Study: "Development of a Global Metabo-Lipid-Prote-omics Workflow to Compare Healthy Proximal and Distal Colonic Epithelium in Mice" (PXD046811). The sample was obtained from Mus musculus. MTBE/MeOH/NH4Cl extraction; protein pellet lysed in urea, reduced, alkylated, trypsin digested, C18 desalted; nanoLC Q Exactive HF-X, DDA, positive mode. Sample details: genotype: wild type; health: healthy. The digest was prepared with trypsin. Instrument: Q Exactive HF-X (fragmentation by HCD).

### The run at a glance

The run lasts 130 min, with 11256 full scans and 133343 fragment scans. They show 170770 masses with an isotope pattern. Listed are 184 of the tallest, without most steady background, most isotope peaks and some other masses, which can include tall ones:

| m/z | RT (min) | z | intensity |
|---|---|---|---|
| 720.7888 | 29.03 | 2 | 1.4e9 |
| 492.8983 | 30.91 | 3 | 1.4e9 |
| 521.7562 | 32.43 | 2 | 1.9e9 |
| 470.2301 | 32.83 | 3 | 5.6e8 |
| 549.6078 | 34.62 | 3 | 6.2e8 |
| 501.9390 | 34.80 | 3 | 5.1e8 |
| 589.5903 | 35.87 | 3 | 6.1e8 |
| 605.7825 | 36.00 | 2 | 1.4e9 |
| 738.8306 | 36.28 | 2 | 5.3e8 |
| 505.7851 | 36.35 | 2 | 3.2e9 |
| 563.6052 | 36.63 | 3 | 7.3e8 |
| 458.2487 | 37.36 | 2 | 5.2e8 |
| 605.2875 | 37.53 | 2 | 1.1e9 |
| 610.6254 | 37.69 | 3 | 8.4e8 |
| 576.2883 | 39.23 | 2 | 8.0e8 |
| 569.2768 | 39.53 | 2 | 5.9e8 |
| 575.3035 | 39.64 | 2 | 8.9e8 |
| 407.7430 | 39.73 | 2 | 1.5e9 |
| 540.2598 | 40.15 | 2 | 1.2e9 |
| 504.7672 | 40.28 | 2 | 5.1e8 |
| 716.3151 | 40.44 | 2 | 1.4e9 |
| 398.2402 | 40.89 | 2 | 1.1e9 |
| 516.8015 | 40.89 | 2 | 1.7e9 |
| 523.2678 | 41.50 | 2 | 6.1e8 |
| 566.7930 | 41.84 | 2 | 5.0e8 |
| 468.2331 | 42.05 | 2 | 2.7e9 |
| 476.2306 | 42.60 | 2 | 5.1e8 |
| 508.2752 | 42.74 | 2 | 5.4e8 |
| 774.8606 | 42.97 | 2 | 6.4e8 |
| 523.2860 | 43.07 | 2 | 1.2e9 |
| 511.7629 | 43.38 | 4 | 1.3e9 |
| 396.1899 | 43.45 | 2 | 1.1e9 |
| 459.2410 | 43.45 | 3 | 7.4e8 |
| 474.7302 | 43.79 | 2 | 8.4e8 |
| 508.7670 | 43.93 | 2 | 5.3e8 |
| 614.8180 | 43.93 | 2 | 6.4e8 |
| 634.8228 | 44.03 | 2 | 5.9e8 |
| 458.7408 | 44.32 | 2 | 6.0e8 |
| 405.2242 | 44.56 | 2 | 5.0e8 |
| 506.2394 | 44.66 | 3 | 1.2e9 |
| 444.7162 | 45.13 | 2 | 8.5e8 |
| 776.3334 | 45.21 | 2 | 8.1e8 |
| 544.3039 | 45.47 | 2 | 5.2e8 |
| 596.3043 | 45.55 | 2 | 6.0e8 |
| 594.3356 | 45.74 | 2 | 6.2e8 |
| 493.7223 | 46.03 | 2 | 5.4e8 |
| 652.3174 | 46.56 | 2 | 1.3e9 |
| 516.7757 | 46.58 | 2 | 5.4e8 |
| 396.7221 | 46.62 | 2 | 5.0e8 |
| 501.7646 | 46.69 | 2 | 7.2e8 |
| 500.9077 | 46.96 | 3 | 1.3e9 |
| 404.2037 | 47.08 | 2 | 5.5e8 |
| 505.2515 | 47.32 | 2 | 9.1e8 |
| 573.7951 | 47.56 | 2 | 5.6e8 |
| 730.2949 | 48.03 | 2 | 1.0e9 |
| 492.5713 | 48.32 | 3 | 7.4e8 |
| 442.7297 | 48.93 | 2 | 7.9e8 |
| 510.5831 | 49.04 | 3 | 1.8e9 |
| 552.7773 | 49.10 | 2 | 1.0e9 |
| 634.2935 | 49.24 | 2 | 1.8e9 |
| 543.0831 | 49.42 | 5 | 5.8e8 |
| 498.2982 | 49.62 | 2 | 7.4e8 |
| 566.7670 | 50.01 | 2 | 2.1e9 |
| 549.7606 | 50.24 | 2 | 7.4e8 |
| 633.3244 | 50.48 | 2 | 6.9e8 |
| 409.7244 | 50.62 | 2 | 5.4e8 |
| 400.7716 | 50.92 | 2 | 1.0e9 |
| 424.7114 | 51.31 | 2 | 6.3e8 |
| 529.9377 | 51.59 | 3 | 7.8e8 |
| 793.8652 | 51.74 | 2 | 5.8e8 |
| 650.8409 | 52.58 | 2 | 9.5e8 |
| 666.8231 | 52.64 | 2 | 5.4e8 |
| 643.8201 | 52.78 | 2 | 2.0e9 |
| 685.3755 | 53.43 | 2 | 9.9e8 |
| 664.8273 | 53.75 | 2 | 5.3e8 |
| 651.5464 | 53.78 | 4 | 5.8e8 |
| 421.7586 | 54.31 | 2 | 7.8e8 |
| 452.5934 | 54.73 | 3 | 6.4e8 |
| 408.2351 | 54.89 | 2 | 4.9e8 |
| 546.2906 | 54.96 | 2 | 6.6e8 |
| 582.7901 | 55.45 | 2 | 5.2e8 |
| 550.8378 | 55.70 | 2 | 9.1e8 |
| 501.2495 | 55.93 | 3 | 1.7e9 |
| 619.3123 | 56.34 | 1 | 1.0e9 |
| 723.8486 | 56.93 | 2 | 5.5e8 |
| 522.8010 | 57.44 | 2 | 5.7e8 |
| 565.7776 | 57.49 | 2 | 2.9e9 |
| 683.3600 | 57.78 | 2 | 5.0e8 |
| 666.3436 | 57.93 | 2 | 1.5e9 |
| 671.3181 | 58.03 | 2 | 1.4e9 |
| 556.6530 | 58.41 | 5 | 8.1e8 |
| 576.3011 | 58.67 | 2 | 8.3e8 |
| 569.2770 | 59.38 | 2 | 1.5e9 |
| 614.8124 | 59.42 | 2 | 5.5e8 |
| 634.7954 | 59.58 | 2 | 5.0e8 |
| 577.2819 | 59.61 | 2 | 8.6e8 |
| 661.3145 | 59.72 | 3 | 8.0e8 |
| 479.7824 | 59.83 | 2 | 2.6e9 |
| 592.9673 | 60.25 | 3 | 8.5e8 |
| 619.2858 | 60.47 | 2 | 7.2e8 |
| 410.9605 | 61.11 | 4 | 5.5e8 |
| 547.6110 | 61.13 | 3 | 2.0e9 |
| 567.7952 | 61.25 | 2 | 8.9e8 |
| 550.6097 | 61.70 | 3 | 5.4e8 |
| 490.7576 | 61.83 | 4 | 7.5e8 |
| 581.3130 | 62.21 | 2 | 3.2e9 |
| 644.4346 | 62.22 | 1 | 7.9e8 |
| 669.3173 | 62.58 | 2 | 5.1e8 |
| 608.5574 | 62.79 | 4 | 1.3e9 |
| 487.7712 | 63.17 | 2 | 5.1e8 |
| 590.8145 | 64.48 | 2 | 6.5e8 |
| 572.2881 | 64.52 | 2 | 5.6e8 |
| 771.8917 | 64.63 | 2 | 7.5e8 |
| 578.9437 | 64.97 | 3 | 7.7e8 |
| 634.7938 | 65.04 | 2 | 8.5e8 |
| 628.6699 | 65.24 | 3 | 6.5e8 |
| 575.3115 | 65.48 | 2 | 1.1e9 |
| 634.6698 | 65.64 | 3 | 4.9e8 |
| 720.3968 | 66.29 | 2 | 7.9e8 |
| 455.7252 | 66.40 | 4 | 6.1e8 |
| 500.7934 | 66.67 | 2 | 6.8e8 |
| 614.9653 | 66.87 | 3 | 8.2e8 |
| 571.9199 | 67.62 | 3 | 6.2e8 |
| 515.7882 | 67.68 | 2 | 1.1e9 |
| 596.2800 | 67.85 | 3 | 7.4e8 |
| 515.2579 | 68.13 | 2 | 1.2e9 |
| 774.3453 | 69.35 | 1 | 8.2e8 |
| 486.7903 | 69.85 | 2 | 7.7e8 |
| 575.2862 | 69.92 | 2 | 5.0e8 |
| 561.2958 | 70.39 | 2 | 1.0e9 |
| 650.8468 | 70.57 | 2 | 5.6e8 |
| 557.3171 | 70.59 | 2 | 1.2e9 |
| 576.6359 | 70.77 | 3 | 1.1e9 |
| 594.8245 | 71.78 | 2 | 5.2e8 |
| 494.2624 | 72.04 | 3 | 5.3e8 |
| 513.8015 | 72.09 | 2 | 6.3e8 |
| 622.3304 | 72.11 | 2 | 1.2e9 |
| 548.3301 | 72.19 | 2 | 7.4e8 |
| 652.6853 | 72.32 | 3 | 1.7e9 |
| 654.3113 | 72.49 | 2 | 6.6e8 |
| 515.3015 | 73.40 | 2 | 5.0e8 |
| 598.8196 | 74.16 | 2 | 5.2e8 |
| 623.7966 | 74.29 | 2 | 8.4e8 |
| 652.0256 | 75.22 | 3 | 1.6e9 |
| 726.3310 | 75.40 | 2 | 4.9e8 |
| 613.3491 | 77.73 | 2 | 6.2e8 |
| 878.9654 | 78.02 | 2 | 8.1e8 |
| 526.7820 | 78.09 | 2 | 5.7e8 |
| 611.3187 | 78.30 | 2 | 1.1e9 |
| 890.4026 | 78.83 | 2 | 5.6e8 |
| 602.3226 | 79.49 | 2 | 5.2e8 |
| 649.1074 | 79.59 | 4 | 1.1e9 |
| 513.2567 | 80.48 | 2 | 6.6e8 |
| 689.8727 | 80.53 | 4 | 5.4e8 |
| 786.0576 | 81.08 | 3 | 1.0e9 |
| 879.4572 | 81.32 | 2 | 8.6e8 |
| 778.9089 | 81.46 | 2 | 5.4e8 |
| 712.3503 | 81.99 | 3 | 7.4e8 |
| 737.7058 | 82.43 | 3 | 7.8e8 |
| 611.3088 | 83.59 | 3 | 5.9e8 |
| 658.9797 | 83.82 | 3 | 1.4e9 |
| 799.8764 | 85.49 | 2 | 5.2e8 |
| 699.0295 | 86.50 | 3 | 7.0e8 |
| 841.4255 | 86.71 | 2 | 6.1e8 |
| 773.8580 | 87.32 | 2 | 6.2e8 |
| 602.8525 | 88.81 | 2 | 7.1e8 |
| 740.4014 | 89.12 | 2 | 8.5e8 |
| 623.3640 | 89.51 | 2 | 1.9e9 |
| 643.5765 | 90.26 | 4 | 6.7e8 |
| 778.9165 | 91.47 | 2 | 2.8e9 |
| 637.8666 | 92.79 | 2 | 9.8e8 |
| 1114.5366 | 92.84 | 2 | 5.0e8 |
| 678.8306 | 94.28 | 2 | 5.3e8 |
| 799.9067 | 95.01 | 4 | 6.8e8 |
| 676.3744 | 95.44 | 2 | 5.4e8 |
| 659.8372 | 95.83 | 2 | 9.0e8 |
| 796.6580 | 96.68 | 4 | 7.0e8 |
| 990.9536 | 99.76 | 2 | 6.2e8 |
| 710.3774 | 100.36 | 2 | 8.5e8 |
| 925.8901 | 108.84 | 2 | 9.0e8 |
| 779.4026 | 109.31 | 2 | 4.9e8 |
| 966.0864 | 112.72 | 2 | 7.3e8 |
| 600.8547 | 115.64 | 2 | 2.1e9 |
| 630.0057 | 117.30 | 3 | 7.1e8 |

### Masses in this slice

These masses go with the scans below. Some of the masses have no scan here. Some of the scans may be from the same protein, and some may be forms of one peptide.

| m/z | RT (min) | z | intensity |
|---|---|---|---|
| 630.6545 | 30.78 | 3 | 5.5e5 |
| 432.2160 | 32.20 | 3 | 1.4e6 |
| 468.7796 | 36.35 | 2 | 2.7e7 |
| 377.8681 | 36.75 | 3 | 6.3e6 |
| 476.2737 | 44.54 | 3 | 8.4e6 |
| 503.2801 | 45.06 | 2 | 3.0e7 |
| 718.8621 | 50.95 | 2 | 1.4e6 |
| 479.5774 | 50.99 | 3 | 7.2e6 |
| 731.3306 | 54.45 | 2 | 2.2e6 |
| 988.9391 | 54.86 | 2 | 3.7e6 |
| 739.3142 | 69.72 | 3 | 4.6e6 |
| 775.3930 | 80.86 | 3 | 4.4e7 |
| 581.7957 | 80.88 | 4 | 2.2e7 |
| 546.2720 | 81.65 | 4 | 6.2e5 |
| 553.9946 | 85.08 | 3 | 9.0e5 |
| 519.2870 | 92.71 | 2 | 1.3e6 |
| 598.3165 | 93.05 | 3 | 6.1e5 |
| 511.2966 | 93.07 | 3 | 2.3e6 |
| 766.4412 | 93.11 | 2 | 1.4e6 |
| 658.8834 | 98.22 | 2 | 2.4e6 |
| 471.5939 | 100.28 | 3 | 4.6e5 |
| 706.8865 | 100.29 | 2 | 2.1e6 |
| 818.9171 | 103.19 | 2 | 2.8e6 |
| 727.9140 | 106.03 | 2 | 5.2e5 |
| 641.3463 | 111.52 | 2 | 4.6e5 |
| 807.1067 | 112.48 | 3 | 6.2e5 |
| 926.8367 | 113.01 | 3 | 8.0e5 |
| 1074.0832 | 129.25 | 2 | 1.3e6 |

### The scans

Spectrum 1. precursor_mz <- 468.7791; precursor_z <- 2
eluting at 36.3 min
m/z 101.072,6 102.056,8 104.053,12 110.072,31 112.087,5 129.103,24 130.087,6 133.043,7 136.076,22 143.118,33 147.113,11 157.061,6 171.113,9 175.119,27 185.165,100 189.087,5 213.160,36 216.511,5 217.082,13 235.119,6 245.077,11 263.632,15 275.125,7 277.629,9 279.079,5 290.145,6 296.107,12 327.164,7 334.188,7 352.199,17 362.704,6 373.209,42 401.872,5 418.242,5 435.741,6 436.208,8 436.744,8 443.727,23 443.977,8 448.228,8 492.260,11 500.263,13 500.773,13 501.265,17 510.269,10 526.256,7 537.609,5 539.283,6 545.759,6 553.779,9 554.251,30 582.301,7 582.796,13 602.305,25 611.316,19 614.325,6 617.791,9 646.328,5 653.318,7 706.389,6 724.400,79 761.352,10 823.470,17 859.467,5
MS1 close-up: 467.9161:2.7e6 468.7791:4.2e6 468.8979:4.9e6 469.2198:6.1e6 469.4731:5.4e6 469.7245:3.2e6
Interpreted peaks: 102.06 is imm. E | 110.07 is imm. H | 129.10 is y1-H2O+ | 130.09 is y1-NH3+ | 147.11 is y1+ | 185.17 is a2+ | 213.16 is b2+ | 235.12 is HP internal | 334.19 is LTH-H2O internal | 352.20 is LTH internal | 362.70 is y6++ | 373.21 is y3+ | 492.26 is y4-H2O+ | 510.27 is y4+ | 611.32 is y5+ | 706.39 is y6-H2O+ | 724.40 is y6+ | 823.47 is y7+
Proposed sequence: LVLTHPEK
Confidence in the match: firm, 99%
Source protein: Protein disulfide-isomerase A4 (Pdia4, P08003)
Another precursor seems to contribute: MREHVMSEIDNNKDR, charge 4, m/z 469.22; its peaks: 175.12 is y1+ | 290.15 is y2+ | 418.24 is y3+ | 554.25 is b4+ | 646.33 is y5+ | 653.32 is b5+ | 761.35 is y6+

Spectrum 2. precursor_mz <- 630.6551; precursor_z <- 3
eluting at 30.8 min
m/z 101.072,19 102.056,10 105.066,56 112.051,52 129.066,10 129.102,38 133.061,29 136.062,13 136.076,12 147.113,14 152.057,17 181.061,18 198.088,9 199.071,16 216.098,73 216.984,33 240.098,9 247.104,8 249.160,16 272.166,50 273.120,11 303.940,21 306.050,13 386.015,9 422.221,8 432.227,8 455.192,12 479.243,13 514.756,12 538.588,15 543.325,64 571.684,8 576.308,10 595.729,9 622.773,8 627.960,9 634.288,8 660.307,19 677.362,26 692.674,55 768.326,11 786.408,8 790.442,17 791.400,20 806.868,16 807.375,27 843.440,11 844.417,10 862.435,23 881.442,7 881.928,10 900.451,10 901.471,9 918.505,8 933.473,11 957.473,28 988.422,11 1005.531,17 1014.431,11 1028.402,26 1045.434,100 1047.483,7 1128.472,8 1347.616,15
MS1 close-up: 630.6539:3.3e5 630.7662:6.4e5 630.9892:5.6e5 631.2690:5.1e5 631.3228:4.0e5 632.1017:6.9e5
Interpreted peaks: 129.10 is y1-H2O+ | 136.08 is imm. Y | 147.11 is y1+ | 272.17 is y5++ | 422.22 is y9++ | 479.24 is y11++ | 514.76 is y12++ | 543.33 is y5+ | 786.41 is y8+ | 791.40 is b9+ | 843.44 is y9+ | 844.42 is b10-H2O+ | 862.44 is b10+ | 881.44 is y21++ | 900.45 is y10+ | 933.47 is b11+ | 957.47 is y11+ | 1347.62 is b17+
Proposed sequence: KSYLGGGAGAAGGGGADPGNKK
Confidence in the match: good, 90%
Source protein: Transcriptional repressor protein YY1 (Yy1, Q00899)

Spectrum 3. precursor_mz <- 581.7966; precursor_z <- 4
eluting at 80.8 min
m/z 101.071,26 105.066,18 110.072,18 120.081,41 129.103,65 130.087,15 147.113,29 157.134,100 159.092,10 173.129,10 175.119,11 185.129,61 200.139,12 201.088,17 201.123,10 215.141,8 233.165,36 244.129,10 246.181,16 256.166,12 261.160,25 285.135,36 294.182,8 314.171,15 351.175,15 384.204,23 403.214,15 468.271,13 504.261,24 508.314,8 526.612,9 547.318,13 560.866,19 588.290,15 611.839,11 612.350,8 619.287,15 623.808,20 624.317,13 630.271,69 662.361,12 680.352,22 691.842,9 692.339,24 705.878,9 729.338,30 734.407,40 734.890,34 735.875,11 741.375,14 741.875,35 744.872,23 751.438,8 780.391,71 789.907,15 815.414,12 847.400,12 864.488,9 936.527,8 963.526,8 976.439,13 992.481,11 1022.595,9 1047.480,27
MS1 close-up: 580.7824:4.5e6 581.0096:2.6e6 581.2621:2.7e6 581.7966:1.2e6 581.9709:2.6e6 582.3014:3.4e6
Interpreted peaks: 101.07 is imm. Q | 110.07 is imm. H | 120.08 is imm. F | 129.10 is y1-H2O+ | 130.09 is y1-NH3+ | 147.11 is y1+ | 173.13 is y3++ | 246.18 is y2+ | 285.14 is b2+ | 384.20 is b3+ | 508.31 is y4+ | 547.32 is y10++ | 611.84 is y11++ | 630.27 is b5+ | 662.36 is y12++ | 705.88 is y13++ | 729.34 is b6+ | 734.41 is y6-NH3+ | 751.44 is y6+ | 789.91 is y15-NH3++ | 1022.60 is y9+
Proposed sequence: FHVMDVQGSTEASAIKDYVVK
Confidence in the match: firm, 99%
Source protein: Protein disulfide-isomerase A4 (Pdia4, P08003)

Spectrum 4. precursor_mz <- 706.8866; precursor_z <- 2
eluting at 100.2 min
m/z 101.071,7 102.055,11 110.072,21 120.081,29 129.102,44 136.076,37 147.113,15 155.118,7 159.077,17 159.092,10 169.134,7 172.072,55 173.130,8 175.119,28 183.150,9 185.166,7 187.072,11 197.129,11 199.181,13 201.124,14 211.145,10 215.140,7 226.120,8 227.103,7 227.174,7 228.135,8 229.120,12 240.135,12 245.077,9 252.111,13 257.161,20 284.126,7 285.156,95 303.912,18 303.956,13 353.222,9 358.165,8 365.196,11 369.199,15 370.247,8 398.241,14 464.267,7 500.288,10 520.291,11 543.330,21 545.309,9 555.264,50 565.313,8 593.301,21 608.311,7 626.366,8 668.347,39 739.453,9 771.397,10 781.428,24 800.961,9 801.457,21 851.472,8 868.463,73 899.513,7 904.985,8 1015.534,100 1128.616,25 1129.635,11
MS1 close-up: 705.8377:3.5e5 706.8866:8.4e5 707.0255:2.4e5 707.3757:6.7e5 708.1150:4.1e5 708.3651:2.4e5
Interpreted peaks: 102.06 is imm. E | 110.07 is imm. H | 120.08 is imm. F | 159.08 is GE-CO internal | 172.07 is b2+ | 173.13 is SL-CO internal | 175.12 is y1+ | 187.07 is GE internal | 199.18 is LL-CO internal | 201.12 is SL internal | 227.17 is LL internal | 228.14 is NL internal | 257.16 is a3+ | 285.16 is b3+ | 369.20 is y3+ | 370.25 is a4+ | 398.24 is b4+ | 545.31 is b5+ | 555.26 is y5+ | 668.35 is y6+ | 781.43 is y7+ | 868.46 is y8+ | 1015.53 is y9+ | 1128.62 is y10+
Proposed sequence: GNLLFSLIGEGHR
Confidence in the match: firm, 99%
Source protein: NHL repeat-containing protein 2 (Nhlrc2, Q8BZW8)

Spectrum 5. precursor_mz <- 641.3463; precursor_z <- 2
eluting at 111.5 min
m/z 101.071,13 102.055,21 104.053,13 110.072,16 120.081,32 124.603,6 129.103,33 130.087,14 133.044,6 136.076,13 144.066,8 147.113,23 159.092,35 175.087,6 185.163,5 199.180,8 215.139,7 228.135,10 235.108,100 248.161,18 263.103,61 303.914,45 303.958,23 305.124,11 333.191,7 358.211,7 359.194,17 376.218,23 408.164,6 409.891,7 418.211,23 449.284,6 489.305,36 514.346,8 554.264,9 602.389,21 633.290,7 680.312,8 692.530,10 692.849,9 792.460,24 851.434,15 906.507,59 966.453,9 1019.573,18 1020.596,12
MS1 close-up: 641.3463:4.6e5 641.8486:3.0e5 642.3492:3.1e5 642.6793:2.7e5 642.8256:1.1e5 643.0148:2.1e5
Interpreted peaks: 101.07 is imm. Q | 120.08 is imm. F | 129.10 is y1-H2O+ | 130.09 is y1-NH3+ | 147.11 is y1+ | 159.09 is imm. W | 228.14 is IN internal | 235.11 is a2+ | 248.16 is y2+ | 263.10 is b2+ | 305.12 is NW[Trp->Kynurenin] internal | 358.21 is y3-H2O+ | 359.19 is y3-NH3+ | 376.22 is y3+ | 418.21 is INW[Trp->Kynurenin] internal | 489.31 is y4+ | 602.39 is y5+ | 680.31 is b5+ | 792.46 is y6+ | 906.51 is y7+
Proposed sequence: DFINW[Trp->Kynurenin]LIQTK
Confidence in the match: good, 90%
Source protein: Pro-glucagon (Gcg, P55095)

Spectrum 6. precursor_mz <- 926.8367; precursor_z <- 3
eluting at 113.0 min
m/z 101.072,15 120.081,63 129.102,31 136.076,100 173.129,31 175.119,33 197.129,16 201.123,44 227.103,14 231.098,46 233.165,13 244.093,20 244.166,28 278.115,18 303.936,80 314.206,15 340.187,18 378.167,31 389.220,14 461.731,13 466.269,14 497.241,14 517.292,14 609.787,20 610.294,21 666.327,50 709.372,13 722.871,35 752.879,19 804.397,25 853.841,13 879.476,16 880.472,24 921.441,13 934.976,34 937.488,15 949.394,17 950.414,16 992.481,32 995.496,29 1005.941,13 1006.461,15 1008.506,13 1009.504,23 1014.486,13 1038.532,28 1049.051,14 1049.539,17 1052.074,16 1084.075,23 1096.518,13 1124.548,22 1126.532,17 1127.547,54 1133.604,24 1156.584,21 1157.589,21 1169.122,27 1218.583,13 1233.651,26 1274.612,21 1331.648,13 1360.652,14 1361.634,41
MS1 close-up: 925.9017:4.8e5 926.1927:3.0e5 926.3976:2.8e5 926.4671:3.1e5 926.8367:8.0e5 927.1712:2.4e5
Interpreted peaks: 101.07 is imm. Q | 120.08 is imm. F | 136.08 is imm. Y | 173.13 is a2+ | 175.12 is y1+ | 201.12 is b2+ | 314.21 is b3+ | 389.22 is PYK internal | 880.47 is y7+ | 934.98 is y17++ | 937.49 is y8+ | 1038.53 is y9+ | 1052.07 is y20-CH4SO++ | 1084.08 is y20++ | 1133.60 is y21++ | 1169.12 is y22++
Proposed sequence: SLLQAVANLPYKGGNTLTGM[Oxidation]ALNFIR
Confidence in the match: good, 90%
Source protein: Collagen alpha-1(XII) chain (Col12a1, Q60847)

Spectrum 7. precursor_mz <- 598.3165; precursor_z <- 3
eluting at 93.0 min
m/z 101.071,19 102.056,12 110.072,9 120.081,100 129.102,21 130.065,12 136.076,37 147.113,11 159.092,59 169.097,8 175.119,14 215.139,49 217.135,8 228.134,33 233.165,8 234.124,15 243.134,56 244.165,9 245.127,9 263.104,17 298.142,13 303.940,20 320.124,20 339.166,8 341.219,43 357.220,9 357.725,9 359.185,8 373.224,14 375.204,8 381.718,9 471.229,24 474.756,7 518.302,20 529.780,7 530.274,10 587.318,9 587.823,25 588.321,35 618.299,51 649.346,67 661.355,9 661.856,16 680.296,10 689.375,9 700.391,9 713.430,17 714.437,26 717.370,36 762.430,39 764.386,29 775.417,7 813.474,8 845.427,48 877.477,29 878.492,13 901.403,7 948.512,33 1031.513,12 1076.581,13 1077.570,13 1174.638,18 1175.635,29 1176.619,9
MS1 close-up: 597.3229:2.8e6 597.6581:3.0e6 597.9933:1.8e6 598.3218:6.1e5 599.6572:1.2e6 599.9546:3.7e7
Interpreted peaks: 101.07 is imm. Q | 120.08 is imm. F | 159.09 is imm. W | 175.12 is y1+ | 228.13 is VQ internal | 263.10 is DF internal | 359.19 is b6++ | 375.20 is FVQ internal | 381.72 is y6++ | 471.23 is b4+ | 474.76 is y7++ | 518.30 is y4+ | 529.78 is y8-H2O++ | 530.27 is y8-NH3++ | 588.32 is y9++ | 618.30 is b5+ | 649.35 is y5+ | 661.86 is y10++ | 689.38 is a6+ | 717.37 is b6+ | 762.43 is y6+ | 845.43 is b7+ | 948.51 is y7+ | 1031.51 is b8+ | 1076.58 is y8+ | 1175.64 is y9+
Proposed sequence: RAQDFVQWLMNTKR
Confidence in the match: firm, 99%
Source protein: Pro-glucagon (Gcg, P55095)

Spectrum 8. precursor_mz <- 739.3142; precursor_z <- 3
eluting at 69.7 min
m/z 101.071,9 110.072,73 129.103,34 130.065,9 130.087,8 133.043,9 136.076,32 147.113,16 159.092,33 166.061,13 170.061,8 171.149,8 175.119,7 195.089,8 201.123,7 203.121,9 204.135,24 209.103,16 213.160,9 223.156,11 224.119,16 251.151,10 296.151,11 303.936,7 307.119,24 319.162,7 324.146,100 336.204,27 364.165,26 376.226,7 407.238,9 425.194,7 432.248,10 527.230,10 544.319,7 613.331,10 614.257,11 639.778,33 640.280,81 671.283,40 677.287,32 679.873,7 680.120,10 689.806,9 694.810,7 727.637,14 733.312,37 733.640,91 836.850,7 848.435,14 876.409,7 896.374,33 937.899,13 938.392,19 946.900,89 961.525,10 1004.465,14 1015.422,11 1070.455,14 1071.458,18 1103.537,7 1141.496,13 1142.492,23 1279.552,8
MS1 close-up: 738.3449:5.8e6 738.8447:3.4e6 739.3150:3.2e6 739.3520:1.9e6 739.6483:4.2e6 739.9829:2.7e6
Interpreted peaks: 110.07 is imm. H | 129.10 is y1-H2O+ | 130.09 is y1-NH3+ | 133.04 is imm. C(cam) | 136.08 is imm. Y | 147.11 is y1+ | 159.09 is imm. W | 204.14 is y2+ | 296.15 is a2+ | 324.15 is b2+ | 364.17 is y3+ | 425.19 is b3+ | 527.23 is y4+ | 614.26 is y5+ | 677.29 is y16+++ | 733.31 is precursor-H2O+++ | 733.64 is precursor-NH3+++ | 836.85 is b13-NH3++ | 896.37 is y14++ | 937.90 is y15-H2O++ | 938.39 is y15-NH3++ | 946.90 is y15++ | 1015.42 is y16++
Proposed sequence: WHTGERPFMC[Carbamidomethyl]NWSYC[Carbamidomethyl]GK
Confidence in the match: firm, 99%
Source protein: Transcription factor Sp1 (Sp1, O89090)
Another precursor seems to contribute: VVHAFDMEDLGDK, charge 2, m/z 738.35; its peaks: 319.16 is y3+ | 336.20 is b3+ | 407.24 is b4+ | 432.25 is y4+

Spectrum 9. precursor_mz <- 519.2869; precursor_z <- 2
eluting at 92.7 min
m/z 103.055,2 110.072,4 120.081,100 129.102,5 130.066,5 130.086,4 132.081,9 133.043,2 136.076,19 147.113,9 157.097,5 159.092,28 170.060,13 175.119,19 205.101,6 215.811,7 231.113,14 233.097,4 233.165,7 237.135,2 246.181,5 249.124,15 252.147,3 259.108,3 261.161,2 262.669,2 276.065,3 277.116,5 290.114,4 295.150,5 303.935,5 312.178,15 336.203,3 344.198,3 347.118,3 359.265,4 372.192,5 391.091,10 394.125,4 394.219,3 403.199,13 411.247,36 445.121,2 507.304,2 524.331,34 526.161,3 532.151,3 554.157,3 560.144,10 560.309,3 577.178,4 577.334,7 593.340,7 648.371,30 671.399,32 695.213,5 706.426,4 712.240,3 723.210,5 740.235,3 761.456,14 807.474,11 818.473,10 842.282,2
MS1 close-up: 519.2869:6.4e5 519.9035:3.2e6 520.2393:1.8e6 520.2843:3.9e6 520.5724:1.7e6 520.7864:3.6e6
Interpreted peaks: 120.08 is imm. F | 129.10 is y1-H2O+ | 130.09 is y1-NH3+ | 147.11 is y1+ | 159.09 is imm. W | 246.18 is y2+ | 249.12 is a2+ | 259.11 is b2-H2O+ | 277.12 is b2+ | 359.27 is y3+ | 372.19 is b3-H2O+ | 403.20 is IAW[Dioxidation] internal | 560.31 is y4-NH3+ | 577.33 is y4+ | 648.37 is y5+ | 761.46 is y6+
Proposed sequence: EFIAW[Dioxidation]LVK
Confidence in the match: good, 90%
Source protein: Pro-glucagon (Gcg, P55095)

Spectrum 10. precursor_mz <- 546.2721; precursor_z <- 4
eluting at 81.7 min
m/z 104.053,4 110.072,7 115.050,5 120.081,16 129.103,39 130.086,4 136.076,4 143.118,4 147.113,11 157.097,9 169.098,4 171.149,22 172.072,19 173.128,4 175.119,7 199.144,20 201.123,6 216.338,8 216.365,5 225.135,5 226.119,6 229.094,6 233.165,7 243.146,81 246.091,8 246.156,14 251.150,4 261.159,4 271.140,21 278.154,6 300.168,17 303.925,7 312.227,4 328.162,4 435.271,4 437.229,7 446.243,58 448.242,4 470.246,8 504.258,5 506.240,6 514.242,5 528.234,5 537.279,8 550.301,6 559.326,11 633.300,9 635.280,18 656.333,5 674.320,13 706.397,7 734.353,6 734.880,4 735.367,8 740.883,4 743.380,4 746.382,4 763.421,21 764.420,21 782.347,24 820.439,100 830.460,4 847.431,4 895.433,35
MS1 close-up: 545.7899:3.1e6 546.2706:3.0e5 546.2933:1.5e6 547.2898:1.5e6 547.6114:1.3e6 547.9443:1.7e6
Interpreted peaks: 110.07 is imm. H | 120.08 is imm. F | 175.12 is y1+ | 251.15 is b2+ | 437.23 is b3+ | 470.25 is y4+ | 674.32 is y13++ | 743.38 is y7+
Proposed sequence: LHWPTSLPSGDTFSSVGTHR
Confidence in the match: good, 90%
Source protein: Ceramide transfer protein (Cert1, Q9EQG9)

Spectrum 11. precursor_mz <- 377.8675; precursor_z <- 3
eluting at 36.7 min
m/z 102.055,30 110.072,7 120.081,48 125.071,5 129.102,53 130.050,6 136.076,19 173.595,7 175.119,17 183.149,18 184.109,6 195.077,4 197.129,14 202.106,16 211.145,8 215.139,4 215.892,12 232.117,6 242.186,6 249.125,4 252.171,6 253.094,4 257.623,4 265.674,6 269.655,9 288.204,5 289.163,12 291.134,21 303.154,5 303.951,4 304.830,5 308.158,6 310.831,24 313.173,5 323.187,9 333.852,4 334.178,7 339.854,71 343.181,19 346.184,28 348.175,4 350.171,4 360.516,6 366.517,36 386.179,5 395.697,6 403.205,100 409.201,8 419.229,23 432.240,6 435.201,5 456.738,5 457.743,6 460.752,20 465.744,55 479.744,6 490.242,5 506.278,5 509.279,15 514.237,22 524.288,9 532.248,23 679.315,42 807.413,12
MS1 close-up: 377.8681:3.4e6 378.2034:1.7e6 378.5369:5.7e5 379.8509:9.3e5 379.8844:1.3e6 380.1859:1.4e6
Interpreted peaks: 102.06 is imm. E | 120.08 is imm. F | 173.60 is y3++ | 175.12 is y1+ | 183.15 is PI-CO internal | 184.11 is a2+ | 195.08 is b2-NH3+ | 202.11 is y4++ | 211.15 is PI internal | 242.19 is IK internal | 257.62 is y5-H2O++ | 289.16 is y2+ | 308.16 is b3-NH3+ | 339.85 is y9+++ | 346.18 is y3+ | 386.18 is y4-NH3+ | 395.70 is y7-NH3++ | 403.21 is y4+ | 460.75 is y8++ | 509.28 is y9++ | 514.24 is y5-H2O+ | 532.25 is y5+ | 679.32 is y6+ | 807.41 is y7+
Proposed sequence: NPIKFEGGNR
Confidence in the match: firm, 99%
Source protein: Protein disulfide-isomerase A4 (Pdia4, P08003)

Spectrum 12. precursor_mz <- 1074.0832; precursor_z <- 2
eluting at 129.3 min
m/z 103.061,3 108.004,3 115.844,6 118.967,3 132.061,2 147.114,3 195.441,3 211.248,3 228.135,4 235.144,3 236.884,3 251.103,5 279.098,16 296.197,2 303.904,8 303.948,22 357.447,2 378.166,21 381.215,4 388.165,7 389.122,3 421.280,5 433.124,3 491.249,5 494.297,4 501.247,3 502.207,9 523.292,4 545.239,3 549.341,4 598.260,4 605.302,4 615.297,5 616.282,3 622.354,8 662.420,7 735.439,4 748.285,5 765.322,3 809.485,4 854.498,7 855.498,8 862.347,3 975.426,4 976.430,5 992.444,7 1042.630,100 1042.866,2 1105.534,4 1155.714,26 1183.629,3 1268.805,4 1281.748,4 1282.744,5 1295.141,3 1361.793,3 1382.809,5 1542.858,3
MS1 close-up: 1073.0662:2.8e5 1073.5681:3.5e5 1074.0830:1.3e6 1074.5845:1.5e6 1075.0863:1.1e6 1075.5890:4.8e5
Interpreted peaks: 147.11 is y1+ | 228.14 is LN internal | 251.10 is a2+ | 279.10 is b2+ | 378.17 is b3+ | 381.22 is y3+ | 388.17 is LNC[Carbamidomethyl] internal | 389.12 is NC[Carbamidomethyl]N internal | 421.28 is ILPP internal | 491.25 is b4+ | 494.30 is y4+ | 501.25 is C[Carbamidomethyl]NIL internal | 502.21 is LNC[Carbamidomethyl]N internal | 549.34 is PPLLQ internal | 622.35 is y5+ | 662.42 is PPLLQL internal | 735.44 is y6+ | 765.32 is b6+ | 862.35 is b7-NH3+ | 975.43 is b8-NH3+ | 976.43 is b8-NH3+ iso1 | 992.44 is b8+ | 1042.63 is y9+ | 1105.53 is b9+ | 1155.71 is y10+ | 1268.81 is y11+ | 1542.86 is y13+
Proposed sequence: DYVLNC[Carbamidomethyl]NILPPLLQLFSK
Confidence in the match: firm, 99%
Source protein: Importin subunit alpha-5 (Kpna1, Q60960)

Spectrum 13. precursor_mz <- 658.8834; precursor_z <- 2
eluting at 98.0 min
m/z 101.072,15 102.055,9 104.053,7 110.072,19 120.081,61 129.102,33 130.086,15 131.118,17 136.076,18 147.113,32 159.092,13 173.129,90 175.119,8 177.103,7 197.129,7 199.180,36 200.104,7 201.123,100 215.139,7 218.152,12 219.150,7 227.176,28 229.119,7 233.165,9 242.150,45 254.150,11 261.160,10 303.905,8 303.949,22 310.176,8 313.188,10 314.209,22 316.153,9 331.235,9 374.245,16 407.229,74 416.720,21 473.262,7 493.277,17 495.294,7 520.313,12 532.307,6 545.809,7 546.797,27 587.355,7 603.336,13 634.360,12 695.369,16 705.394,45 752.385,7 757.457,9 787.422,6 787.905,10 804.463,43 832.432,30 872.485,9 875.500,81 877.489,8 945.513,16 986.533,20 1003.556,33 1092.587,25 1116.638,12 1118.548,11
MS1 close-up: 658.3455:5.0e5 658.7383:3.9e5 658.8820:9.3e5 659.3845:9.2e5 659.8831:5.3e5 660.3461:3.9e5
Interpreted peaks: 101.07 is imm. Q | 129.10 is y1-H2O+ | 130.09 is y1-NH3+ | 136.08 is imm. Y | 147.11 is y1+ | 173.13 is a2+ | 199.18 is LL-CO internal | 200.10 is QA internal | 201.12 is b2+ | 227.18 is LL internal | 242.15 is LQ internal | 310.18 is y2+ | 313.19 is LQA internal | 314.21 is b3+ | 407.23 is y3+ | 495.29 is b5-H2O+ | 520.31 is y4+ | 634.36 is y5+ | 705.39 is y6+ | 804.46 is y7+ | 875.50 is y8+ | 986.53 is y9-NH3+ | 1003.56 is y9+ | 1116.64 is y10+
Proposed sequence: SLLQAVANLPYK
Confidence in the match: firm, 99%
Source protein: Collagen alpha-1(XII) chain (Col12a1, Q60847)

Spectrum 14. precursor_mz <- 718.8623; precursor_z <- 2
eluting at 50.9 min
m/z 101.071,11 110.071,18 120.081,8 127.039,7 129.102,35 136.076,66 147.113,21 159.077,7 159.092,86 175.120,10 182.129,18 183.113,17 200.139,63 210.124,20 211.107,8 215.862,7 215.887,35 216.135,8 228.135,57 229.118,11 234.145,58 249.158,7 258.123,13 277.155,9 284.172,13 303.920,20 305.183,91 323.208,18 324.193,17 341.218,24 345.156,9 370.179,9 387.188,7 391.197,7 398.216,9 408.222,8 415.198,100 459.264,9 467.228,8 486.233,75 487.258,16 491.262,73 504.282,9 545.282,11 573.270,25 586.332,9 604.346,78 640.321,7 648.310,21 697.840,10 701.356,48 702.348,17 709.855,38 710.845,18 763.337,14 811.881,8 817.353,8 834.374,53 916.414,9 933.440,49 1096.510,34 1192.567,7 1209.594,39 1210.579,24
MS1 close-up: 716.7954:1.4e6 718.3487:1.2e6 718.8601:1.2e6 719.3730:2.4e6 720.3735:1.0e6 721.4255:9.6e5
Interpreted peaks: 101.07 is a1+ | 110.07 is imm. H | 129.10 is y1-H2O+ | 136.08 is imm. Y | 147.11 is y1+ | 200.14 is a2+ | 210.12 is b2-H2O+ | 211.11 is b2-NH3+ | 228.14 is b2+ | 284.17 is y2+ | 323.21 is b3-H2O+ | 324.19 is b3-NH3+ | 341.22 is b3+ | 398.22 is y3+ | 467.23 is y8++ | 487.26 is b4-NH3+ | 504.28 is b4+ | 648.31 is y5+ | 709.86 is precursor-H2O++ | 763.34 is y6+ | 817.35 is y7-NH3+ | 834.37 is y7+ | 916.41 is y8-NH3+ | 933.44 is y8+ | 1096.51 is y9+ | 1192.57 is y10-NH3+ | 1209.59 is y10+
Proposed sequence: QVLYVADSYNHK
Confidence in the match: firm, 99%
Source protein: NHL repeat-containing protein 2 (Nhlrc2, Q8BZW8)

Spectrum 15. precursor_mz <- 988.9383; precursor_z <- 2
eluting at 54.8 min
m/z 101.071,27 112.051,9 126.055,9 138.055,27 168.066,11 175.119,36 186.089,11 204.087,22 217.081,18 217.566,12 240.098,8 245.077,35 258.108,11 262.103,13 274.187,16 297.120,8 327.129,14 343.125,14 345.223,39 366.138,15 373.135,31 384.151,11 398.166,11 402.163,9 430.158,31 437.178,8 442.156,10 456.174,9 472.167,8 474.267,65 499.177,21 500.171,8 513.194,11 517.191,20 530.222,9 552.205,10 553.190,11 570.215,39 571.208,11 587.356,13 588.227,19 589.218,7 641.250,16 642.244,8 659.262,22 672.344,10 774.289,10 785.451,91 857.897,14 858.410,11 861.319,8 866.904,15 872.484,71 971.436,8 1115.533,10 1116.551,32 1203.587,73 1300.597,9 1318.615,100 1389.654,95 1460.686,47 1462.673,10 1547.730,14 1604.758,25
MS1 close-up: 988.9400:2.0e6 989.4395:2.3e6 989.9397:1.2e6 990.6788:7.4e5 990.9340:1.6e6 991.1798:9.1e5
Interpreted peaks: 101.07 is imm. Q | 175.12 is y1+ | 186.09 is QG internal | 217.08 is a2+ | 240.10 is EQ-H2O internal | 245.08 is b2+ | 258.11 is EQ internal | 274.19 is y2+ | 345.22 is y3+ | 373.14 is b3+ | 402.16 is a4+ | 430.16 is b4+ | 474.27 is y4+ | 499.18 is b5-H2O+ | 517.19 is b5+ | 570.22 is b6-H2O+ | 587.36 is y5+ | 588.23 is b6+ | 641.25 is b7-H2O+ | 642.24 is b7-NH3+ | 659.26 is b7+ | 774.29 is b8+ | 785.45 is y7+ | 857.90 is y17-H2O++ | 861.32 is b9+ | 866.90 is y17++ | 872.48 is y8+ | 1116.55 is y10+ | 1203.59 is y11+ | 1300.60 is y12-H2O+ | 1318.62 is y12+ | 1389.65 is y13+ | 1460.69 is y14+ | 1547.73 is y15+ | 1604.76 is y16+
Proposed sequence: DEQGSAADSEDSPTIEAVR
Confidence in the match: firm, 99%
Source protein: Delta-aminolevulinic acid dehydratase (Alad, P10518)

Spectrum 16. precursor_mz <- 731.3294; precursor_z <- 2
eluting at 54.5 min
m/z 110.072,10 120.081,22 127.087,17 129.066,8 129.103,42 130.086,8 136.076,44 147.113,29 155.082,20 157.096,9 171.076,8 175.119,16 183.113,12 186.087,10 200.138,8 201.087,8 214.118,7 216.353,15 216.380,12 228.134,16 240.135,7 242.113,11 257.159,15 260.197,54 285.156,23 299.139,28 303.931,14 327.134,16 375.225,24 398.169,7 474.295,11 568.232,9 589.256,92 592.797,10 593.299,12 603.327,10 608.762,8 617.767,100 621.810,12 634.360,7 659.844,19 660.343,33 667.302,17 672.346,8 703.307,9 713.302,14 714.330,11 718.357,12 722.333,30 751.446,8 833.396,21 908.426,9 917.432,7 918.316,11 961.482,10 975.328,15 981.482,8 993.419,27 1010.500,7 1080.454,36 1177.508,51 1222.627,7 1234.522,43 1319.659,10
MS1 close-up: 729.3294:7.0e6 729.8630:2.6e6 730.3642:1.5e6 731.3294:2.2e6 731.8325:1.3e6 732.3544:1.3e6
Interpreted peaks: 127.09 is GP-CO internal | 129.07 is b2+ | 129.10 is y1-H2O+ | 130.09 is y1-NH3+ | 147.11 is y1+ | 155.08 is GP internal | 157.10 is GV internal | 200.14 is a3+ | 214.12 is GVG internal | 228.13 is b3+ | 242.11 is GPS internal | 257.16 is a4+ | 260.20 is y2+ | 285.16 is b4+ | 375.23 is y3+ | 474.30 is y4+ | 589.26 is y10++ | 603.33 is y5+ | 608.76 is y11-H2O++ | 617.77 is y11++ | 667.30 is y12++ | 718.36 is y6+ | 722.33 is precursor-H2O++ | 833.40 is y7+ | 993.42 is y8+ | 1080.45 is y9+ | 1177.51 is y10+ | 1234.52 is y11+
Proposed sequence: AGVGPSC[Carbamidomethyl]DDEVDLK
Confidence in the match: firm, 99%
Source protein: Alpha-ketoglutarate-dependent dioxygenase FTO (Fto, Q8BGW1)

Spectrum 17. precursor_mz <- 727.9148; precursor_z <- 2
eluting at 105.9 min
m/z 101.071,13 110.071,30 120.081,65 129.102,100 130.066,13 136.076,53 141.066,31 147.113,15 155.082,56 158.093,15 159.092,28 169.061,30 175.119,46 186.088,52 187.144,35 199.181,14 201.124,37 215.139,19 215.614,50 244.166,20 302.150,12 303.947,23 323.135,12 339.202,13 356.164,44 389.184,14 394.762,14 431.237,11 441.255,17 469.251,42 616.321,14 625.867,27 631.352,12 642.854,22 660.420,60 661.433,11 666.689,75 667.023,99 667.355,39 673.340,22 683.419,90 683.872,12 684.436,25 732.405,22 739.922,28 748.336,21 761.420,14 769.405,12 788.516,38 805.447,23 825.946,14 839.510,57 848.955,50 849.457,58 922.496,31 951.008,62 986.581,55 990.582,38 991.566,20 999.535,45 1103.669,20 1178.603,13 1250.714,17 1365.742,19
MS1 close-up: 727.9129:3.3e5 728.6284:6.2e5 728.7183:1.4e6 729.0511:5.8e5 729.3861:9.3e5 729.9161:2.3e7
Interpreted peaks: 120.08 is imm. F | 129.10 is y1-H2O+ | 147.11 is y1+ | 244.17 is y2+ | 356.16 is b3+ | 441.26 is a4+ | 469.25 is b4+ | 616.32 is b5+ | 673.34 is b6+ | 683.42 is y6+ | 839.51 is y8+ | 986.58 is y9+
Proposed sequence: C[Pyro-carbamidomethyl]VLIFGVPSRVPK
Confidence in the match: fair, 70%
Source protein: Delta-aminolevulinic acid dehydratase (Alad, P10518), if the peptide is right

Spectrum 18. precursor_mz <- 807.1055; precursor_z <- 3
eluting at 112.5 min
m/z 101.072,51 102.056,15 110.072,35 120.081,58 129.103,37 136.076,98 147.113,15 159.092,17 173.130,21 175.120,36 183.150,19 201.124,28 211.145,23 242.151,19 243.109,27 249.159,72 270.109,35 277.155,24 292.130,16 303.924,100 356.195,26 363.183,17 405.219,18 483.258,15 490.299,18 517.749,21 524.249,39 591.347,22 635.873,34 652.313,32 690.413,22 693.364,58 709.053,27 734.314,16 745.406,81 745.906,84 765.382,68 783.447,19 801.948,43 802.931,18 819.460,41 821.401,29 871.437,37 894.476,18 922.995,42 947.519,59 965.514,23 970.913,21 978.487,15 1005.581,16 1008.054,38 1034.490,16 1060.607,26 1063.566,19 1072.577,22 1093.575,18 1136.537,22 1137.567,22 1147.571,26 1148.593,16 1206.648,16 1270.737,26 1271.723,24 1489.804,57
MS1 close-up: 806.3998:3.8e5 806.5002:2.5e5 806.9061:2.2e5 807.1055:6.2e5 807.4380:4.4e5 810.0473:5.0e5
Interpreted peaks: 101.07 is imm. Q | 102.06 is imm. E | 136.08 is imm. Y | 175.12 is y1+ | 249.16 is a2+ | 277.16 is b2+ | 356.20 is INQ internal | 405.22 is b3+ | 483.26 is y8++ | 524.25 is y4+ | 745.41 is y13++ | 745.91 is y13++ iso1 | 801.95 is y14++ | 894.48 is y7+ | 923.00 is y16++ | 965.51 is y8+ | 1008.05 is y18++ | 1063.57 is y19-NH3++ | 1093.58 is y9+ | 1206.65 is y10+ | 1489.80 is y13+
Proposed sequence: LYQGINQLPSVIQALEKYEGR
Confidence in the match: firm, 99%
Source protein: DNA mismatch repair protein Msh2 (Msh2, P43247)

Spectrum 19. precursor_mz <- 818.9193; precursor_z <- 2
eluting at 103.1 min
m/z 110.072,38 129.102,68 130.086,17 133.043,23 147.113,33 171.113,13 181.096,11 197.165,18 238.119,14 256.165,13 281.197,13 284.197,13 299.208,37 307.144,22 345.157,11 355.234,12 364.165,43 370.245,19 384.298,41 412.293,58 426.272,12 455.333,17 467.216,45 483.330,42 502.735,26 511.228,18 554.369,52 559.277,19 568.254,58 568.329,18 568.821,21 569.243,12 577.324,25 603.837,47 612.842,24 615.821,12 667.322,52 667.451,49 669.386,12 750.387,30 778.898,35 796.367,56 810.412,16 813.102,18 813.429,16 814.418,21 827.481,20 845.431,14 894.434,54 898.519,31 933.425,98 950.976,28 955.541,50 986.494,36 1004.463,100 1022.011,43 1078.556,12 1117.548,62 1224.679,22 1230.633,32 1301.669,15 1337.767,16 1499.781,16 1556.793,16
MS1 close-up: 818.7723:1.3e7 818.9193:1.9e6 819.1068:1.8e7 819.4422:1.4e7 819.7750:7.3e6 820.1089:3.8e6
Interpreted peaks: 129.10 is y1-H2O+ | 130.09 is y1-NH3+ | 147.11 is y1+ | 810.41 is precursor-NH3++ | 845.43 is b7+
Proposed sequence: RAQDFVQWLMNTK
Confidence in the match: tentative, 60%
Source protein: Pro-glucagon (Gcg, P55095), if the peptide is right
Another precursor seems to contribute: KGLIAAIC[Carbamidomethyl]AGPTALLAHEVGFGC[Carbamidomethyl]K, charge 3, m/z 818.77; its peaks: 299.21 is b3+ | 307.14 is y2+ | 364.17 is y3+ | 412.29 is b4+ | 483.33 is b5+ | 554.37 is b6+ | 568.25 is y5+ | 667.32 is y6+ | 667.45 is b7+ | 796.37 is y7+ | 827.48 is b8+ | 898.52 is b9+ | 933.43 is y8+ | 955.54 is b10+ | 1004.46 is y9+ | 1117.55 is y10+ | 1224.68 is b13+ | 1230.63 is y11+ | 1301.67 is y12+ | 1337.77 is b14+ | 1556.79 is y15+

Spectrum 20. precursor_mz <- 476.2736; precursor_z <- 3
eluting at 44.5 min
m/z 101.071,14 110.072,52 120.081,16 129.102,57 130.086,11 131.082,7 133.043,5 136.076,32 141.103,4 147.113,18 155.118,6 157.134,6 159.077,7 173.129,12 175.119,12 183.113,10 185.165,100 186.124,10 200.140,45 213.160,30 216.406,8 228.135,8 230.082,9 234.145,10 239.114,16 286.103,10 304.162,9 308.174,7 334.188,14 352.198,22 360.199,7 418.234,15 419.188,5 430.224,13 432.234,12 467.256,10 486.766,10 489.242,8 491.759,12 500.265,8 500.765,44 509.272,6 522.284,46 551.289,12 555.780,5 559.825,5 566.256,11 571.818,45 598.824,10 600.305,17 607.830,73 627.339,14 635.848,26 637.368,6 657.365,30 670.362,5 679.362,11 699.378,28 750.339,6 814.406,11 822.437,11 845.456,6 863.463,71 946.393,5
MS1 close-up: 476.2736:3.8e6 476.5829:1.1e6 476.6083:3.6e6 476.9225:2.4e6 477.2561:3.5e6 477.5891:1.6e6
Relative to scan 1, this peptide measures about 490.26 Da heavier. Shared peaks include scan 1's b2+ and y1+. Moved by the same mass, divided by the ion's charge: that scan's y3+ to 863.46 (y7+ here), y6++ to 607.83 (y10++ here).
Interpreted peaks: 101.07 is imm. Q | 110.07 is imm. H | 120.08 is imm. F | 129.10 is y1-H2O+ | 130.09 is y1-NH3+ | 147.11 is y1+ | 185.17 is a2+ | 213.16 is b2+ | 234.15 is y2+ | 239.11 is TH internal | 334.19 is LTH-H2O internal | 352.20 is LTH internal | 432.23 is y7++ | 491.76 is y8-H2O++ | 500.77 is y8++ | 509.27 is y4+ | 551.29 is y9++ | 598.82 is y10-H2O++ | 607.83 is y10++ | 637.37 is y5+ | 657.37 is y11++ | 845.46 is y7-H2O+ | 863.46 is y7+
Proposed sequence: LVLTHPEKFQSK
Confidence in the match: firm, 99%
Source protein: Protein disulfide-isomerase A4 (Pdia4, P08003)

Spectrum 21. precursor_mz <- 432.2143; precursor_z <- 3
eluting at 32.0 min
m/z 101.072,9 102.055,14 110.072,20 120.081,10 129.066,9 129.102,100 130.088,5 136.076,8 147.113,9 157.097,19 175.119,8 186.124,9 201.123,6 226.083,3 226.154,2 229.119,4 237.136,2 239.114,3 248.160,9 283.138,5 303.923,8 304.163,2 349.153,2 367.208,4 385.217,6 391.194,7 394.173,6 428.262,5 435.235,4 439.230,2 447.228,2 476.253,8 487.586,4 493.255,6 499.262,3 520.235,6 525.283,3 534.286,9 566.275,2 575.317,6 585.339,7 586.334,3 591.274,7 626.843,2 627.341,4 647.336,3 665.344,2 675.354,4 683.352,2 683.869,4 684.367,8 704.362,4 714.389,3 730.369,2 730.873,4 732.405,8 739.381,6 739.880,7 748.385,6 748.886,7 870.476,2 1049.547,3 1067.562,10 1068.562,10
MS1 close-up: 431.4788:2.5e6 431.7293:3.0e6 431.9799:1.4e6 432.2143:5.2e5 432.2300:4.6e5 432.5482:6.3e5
Interpreted peaks: 102.06 is imm. E | 136.08 is imm. Y | 157.10 is b3++ | 175.12 is y1+ | 226.15 is b2+ | 304.16 is y2+ | 391.19 is y3+ | 476.25 is b4+ | 520.24 is y4+ | 575.32 is b5+ | 591.27 is y5+ | 704.36 is b6+
Proposed sequence: KPSYVEAESER
Confidence in the match: firm, 99%
Source protein: Protein cordon-bleu (Cobl, Q5NBX1)
Another precursor seems to contribute: AGVENGKPTHFTVHTK, charge 4, m/z 431.48; its peaks: 129.07 is b2+ | 147.11 is y1+ | 248.16 is y2+ | 385.22 is y3+ | 585.34 is y5+ | 732.41 is y6+ | 1067.56 is y9+

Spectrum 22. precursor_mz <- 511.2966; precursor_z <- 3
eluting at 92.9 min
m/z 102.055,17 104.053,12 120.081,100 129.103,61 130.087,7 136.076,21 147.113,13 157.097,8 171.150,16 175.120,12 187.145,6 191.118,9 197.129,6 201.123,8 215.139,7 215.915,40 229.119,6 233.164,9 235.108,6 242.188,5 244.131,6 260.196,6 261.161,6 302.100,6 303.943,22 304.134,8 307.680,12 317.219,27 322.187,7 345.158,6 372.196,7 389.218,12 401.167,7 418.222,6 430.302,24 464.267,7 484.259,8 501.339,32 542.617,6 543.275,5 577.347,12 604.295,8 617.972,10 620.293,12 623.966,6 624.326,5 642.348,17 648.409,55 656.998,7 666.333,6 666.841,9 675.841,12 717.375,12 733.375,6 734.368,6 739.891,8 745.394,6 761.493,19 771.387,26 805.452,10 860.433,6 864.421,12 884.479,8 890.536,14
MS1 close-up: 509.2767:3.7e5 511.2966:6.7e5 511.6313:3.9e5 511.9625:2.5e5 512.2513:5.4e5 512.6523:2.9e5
Interpreted peaks: 102.06 is imm. E | 120.08 is imm. F | 129.10 is y1-H2O+ | 130.09 is y1-NH3+ | 147.11 is y1+ | 201.12 is VE-CO internal | 229.12 is VE internal | 233.16 is LF-CO internal | 242.19 is b2+ | 244.13 is KD internal | 260.20 is y2+ | 261.16 is LF internal | 302.10 is DEG internal | 317.22 is y3+ | 389.22 is FAIG internal | 401.17 is DEGV internal | 430.30 is y4+ | 501.34 is y5+ | 543.28 is b5+ | 642.35 is b6+ | 648.41 is y6+ | 761.49 is y7+ | 771.39 is b7+ | 884.48 is b8+ | 890.54 is y8+
Proposed sequence: LKDEGVELFAIGIK
Confidence in the match: firm, 99%
Source protein: Collagen alpha-1(XII) chain (Col12a1, Q60847)
Another precursor seems to contribute: GVM[Oxidation]LWGWR, charge 2, m/z 510.76; its peaks: 157.10 is b2+ | 175.12 is y1+ | 304.13 is b3+ | 418.22 is y3+ | 604.30 is y4+ | 864.42 is y6+

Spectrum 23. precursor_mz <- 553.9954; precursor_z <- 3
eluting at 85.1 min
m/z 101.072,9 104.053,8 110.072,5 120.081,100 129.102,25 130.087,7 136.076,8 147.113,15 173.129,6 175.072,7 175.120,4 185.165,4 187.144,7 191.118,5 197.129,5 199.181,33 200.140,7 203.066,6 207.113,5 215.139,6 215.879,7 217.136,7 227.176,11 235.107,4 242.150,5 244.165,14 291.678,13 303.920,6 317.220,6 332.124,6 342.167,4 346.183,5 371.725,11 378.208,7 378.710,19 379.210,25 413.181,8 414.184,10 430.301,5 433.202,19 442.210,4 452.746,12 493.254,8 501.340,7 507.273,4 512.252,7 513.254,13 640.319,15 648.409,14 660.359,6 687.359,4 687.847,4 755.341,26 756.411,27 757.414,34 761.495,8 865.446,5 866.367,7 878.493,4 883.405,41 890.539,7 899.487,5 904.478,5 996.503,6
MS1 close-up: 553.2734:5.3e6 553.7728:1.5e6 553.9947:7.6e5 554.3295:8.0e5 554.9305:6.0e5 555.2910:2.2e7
Relative to scan 22, this peptide measures about 128.10 Da heavier. Recurring here: scan 22's y1+, y3+, y4+, y5+, y6+, y7+ and y8+. Moved by the same mass: scan 22's b7+ to 899.49 (b8+ here).
Interpreted peaks: 120.08 is imm. F | 129.10 is y1-H2O+ | 130.09 is y1-NH3+ | 147.11 is y1+ | 242.15 is AIG internal | 317.22 is y3+ | 430.30 is y4+ | 501.34 is y5+ | 648.41 is y6+ | 761.50 is y7+ | 890.54 is y8+ | 899.49 is b8+
Proposed sequence: KLKDEGVELFAIGIK
Confidence in the match: firm, 99%
Source protein: Collagen alpha-1(XII) chain (Col12a1, Q60847)

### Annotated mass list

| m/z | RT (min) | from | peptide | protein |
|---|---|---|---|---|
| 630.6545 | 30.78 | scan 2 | KSYLGGGAGAAGGGGADPGNKK | Yy1 |
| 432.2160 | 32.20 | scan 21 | KPSYVEAESER | Cobl |
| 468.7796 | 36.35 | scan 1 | LVLTHPEK | Pdia4 |
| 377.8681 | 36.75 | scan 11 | NPIKFEGGNR | Pdia4 |
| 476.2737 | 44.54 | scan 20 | LVLTHPEKFQSK | Pdia4 |
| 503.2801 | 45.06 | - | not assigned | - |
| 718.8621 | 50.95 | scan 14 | QVLYVADSYNHK | Nhlrc2 |
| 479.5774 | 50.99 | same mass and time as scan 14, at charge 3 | QVLYVADSYNHK | Nhlrc2 |
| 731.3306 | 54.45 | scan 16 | AGVGPSC[Carbamidomethyl]DDEVDLK | Fto |
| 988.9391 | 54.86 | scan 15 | DEQGSAADSEDSPTIEAVR | Alad |
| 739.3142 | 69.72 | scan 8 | WHTGERPFMC[Carbamidomethyl]NWSYC[Carbamidomethyl]GK | Sp1 |
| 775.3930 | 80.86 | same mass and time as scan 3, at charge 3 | FHVMDVQGSTEASAIKDYVVK | Pdia4 |
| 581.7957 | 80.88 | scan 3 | FHVMDVQGSTEASAIKDYVVK | Pdia4 |
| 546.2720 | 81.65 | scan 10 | LHWPTSLPSGDTFSSVGTHR | Cert1 |
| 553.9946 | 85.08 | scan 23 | KLKDEGVELFAIGIK | Col12a1 |
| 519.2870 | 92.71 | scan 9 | EFIAW[Dioxidation]LVK | Gcg |
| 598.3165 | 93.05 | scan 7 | RAQDFVQWLMNTKR | Gcg |
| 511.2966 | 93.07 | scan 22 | LKDEGVELFAIGIK | Col12a1 |
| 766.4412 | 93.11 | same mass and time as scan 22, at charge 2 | LKDEGVELFAIGIK | Col12a1 |
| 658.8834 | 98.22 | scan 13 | SLLQAVANLPYK | Col12a1 |
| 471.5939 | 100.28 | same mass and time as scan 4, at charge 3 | GNLLFSLIGEGHR | Nhlrc2 |
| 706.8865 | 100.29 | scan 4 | GNLLFSLIGEGHR | Nhlrc2 |
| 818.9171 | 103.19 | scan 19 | RAQDFVQWLMNTK (uncertain) | Gcg, if the peptide is right |
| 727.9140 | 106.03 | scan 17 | C[Pyro-carbamidomethyl]VLIFGVPSRVPK (uncertain) | Alad, if the peptide is right |
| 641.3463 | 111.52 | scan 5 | DFINW[Trp->Kynurenin]LIQTK | Gcg |
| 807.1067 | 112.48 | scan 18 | LYQGINQLPSVIQALEKYEGR | Msh2 |
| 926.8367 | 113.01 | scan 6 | SLLQAVANLPYKGGNTLTGM[Oxidation]ALNFIR | Col12a1 |
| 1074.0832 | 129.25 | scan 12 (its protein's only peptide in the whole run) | DYVLNC[Carbamidomethyl]NILPPLLQLFSK | Kpna1 (rests on one peptide) |

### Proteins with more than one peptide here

- Scans 1, 3, 11 and 20: 4 peptides of Protein disulfide-isomerase A4 (Pdia4, P08003). These scans cover residues 348-359, 364-384 and 606-615 of its 638 residues.
- Scans 4 and 14: 2 peptides of NHL repeat-containing protein 2 (Nhlrc2, Q8BZW8). These scans cover residues 172-184 and 487-498 of its 725 residues.
- Scans 5, 7 and 9: 3 peptides of Pro-glucagon (Gcg, P55095). These scans cover residues 70-83, 118-125 and 166-175 of its 180 residues. Scan 19 may belong here too.
- Scans 6, 13, 22 and 23: 4 peptides of Collagen alpha-1(XII) chain (Col12a1, Q60847). These scans cover residues 1261-1286 and 1322-1336 of its 3120 residues.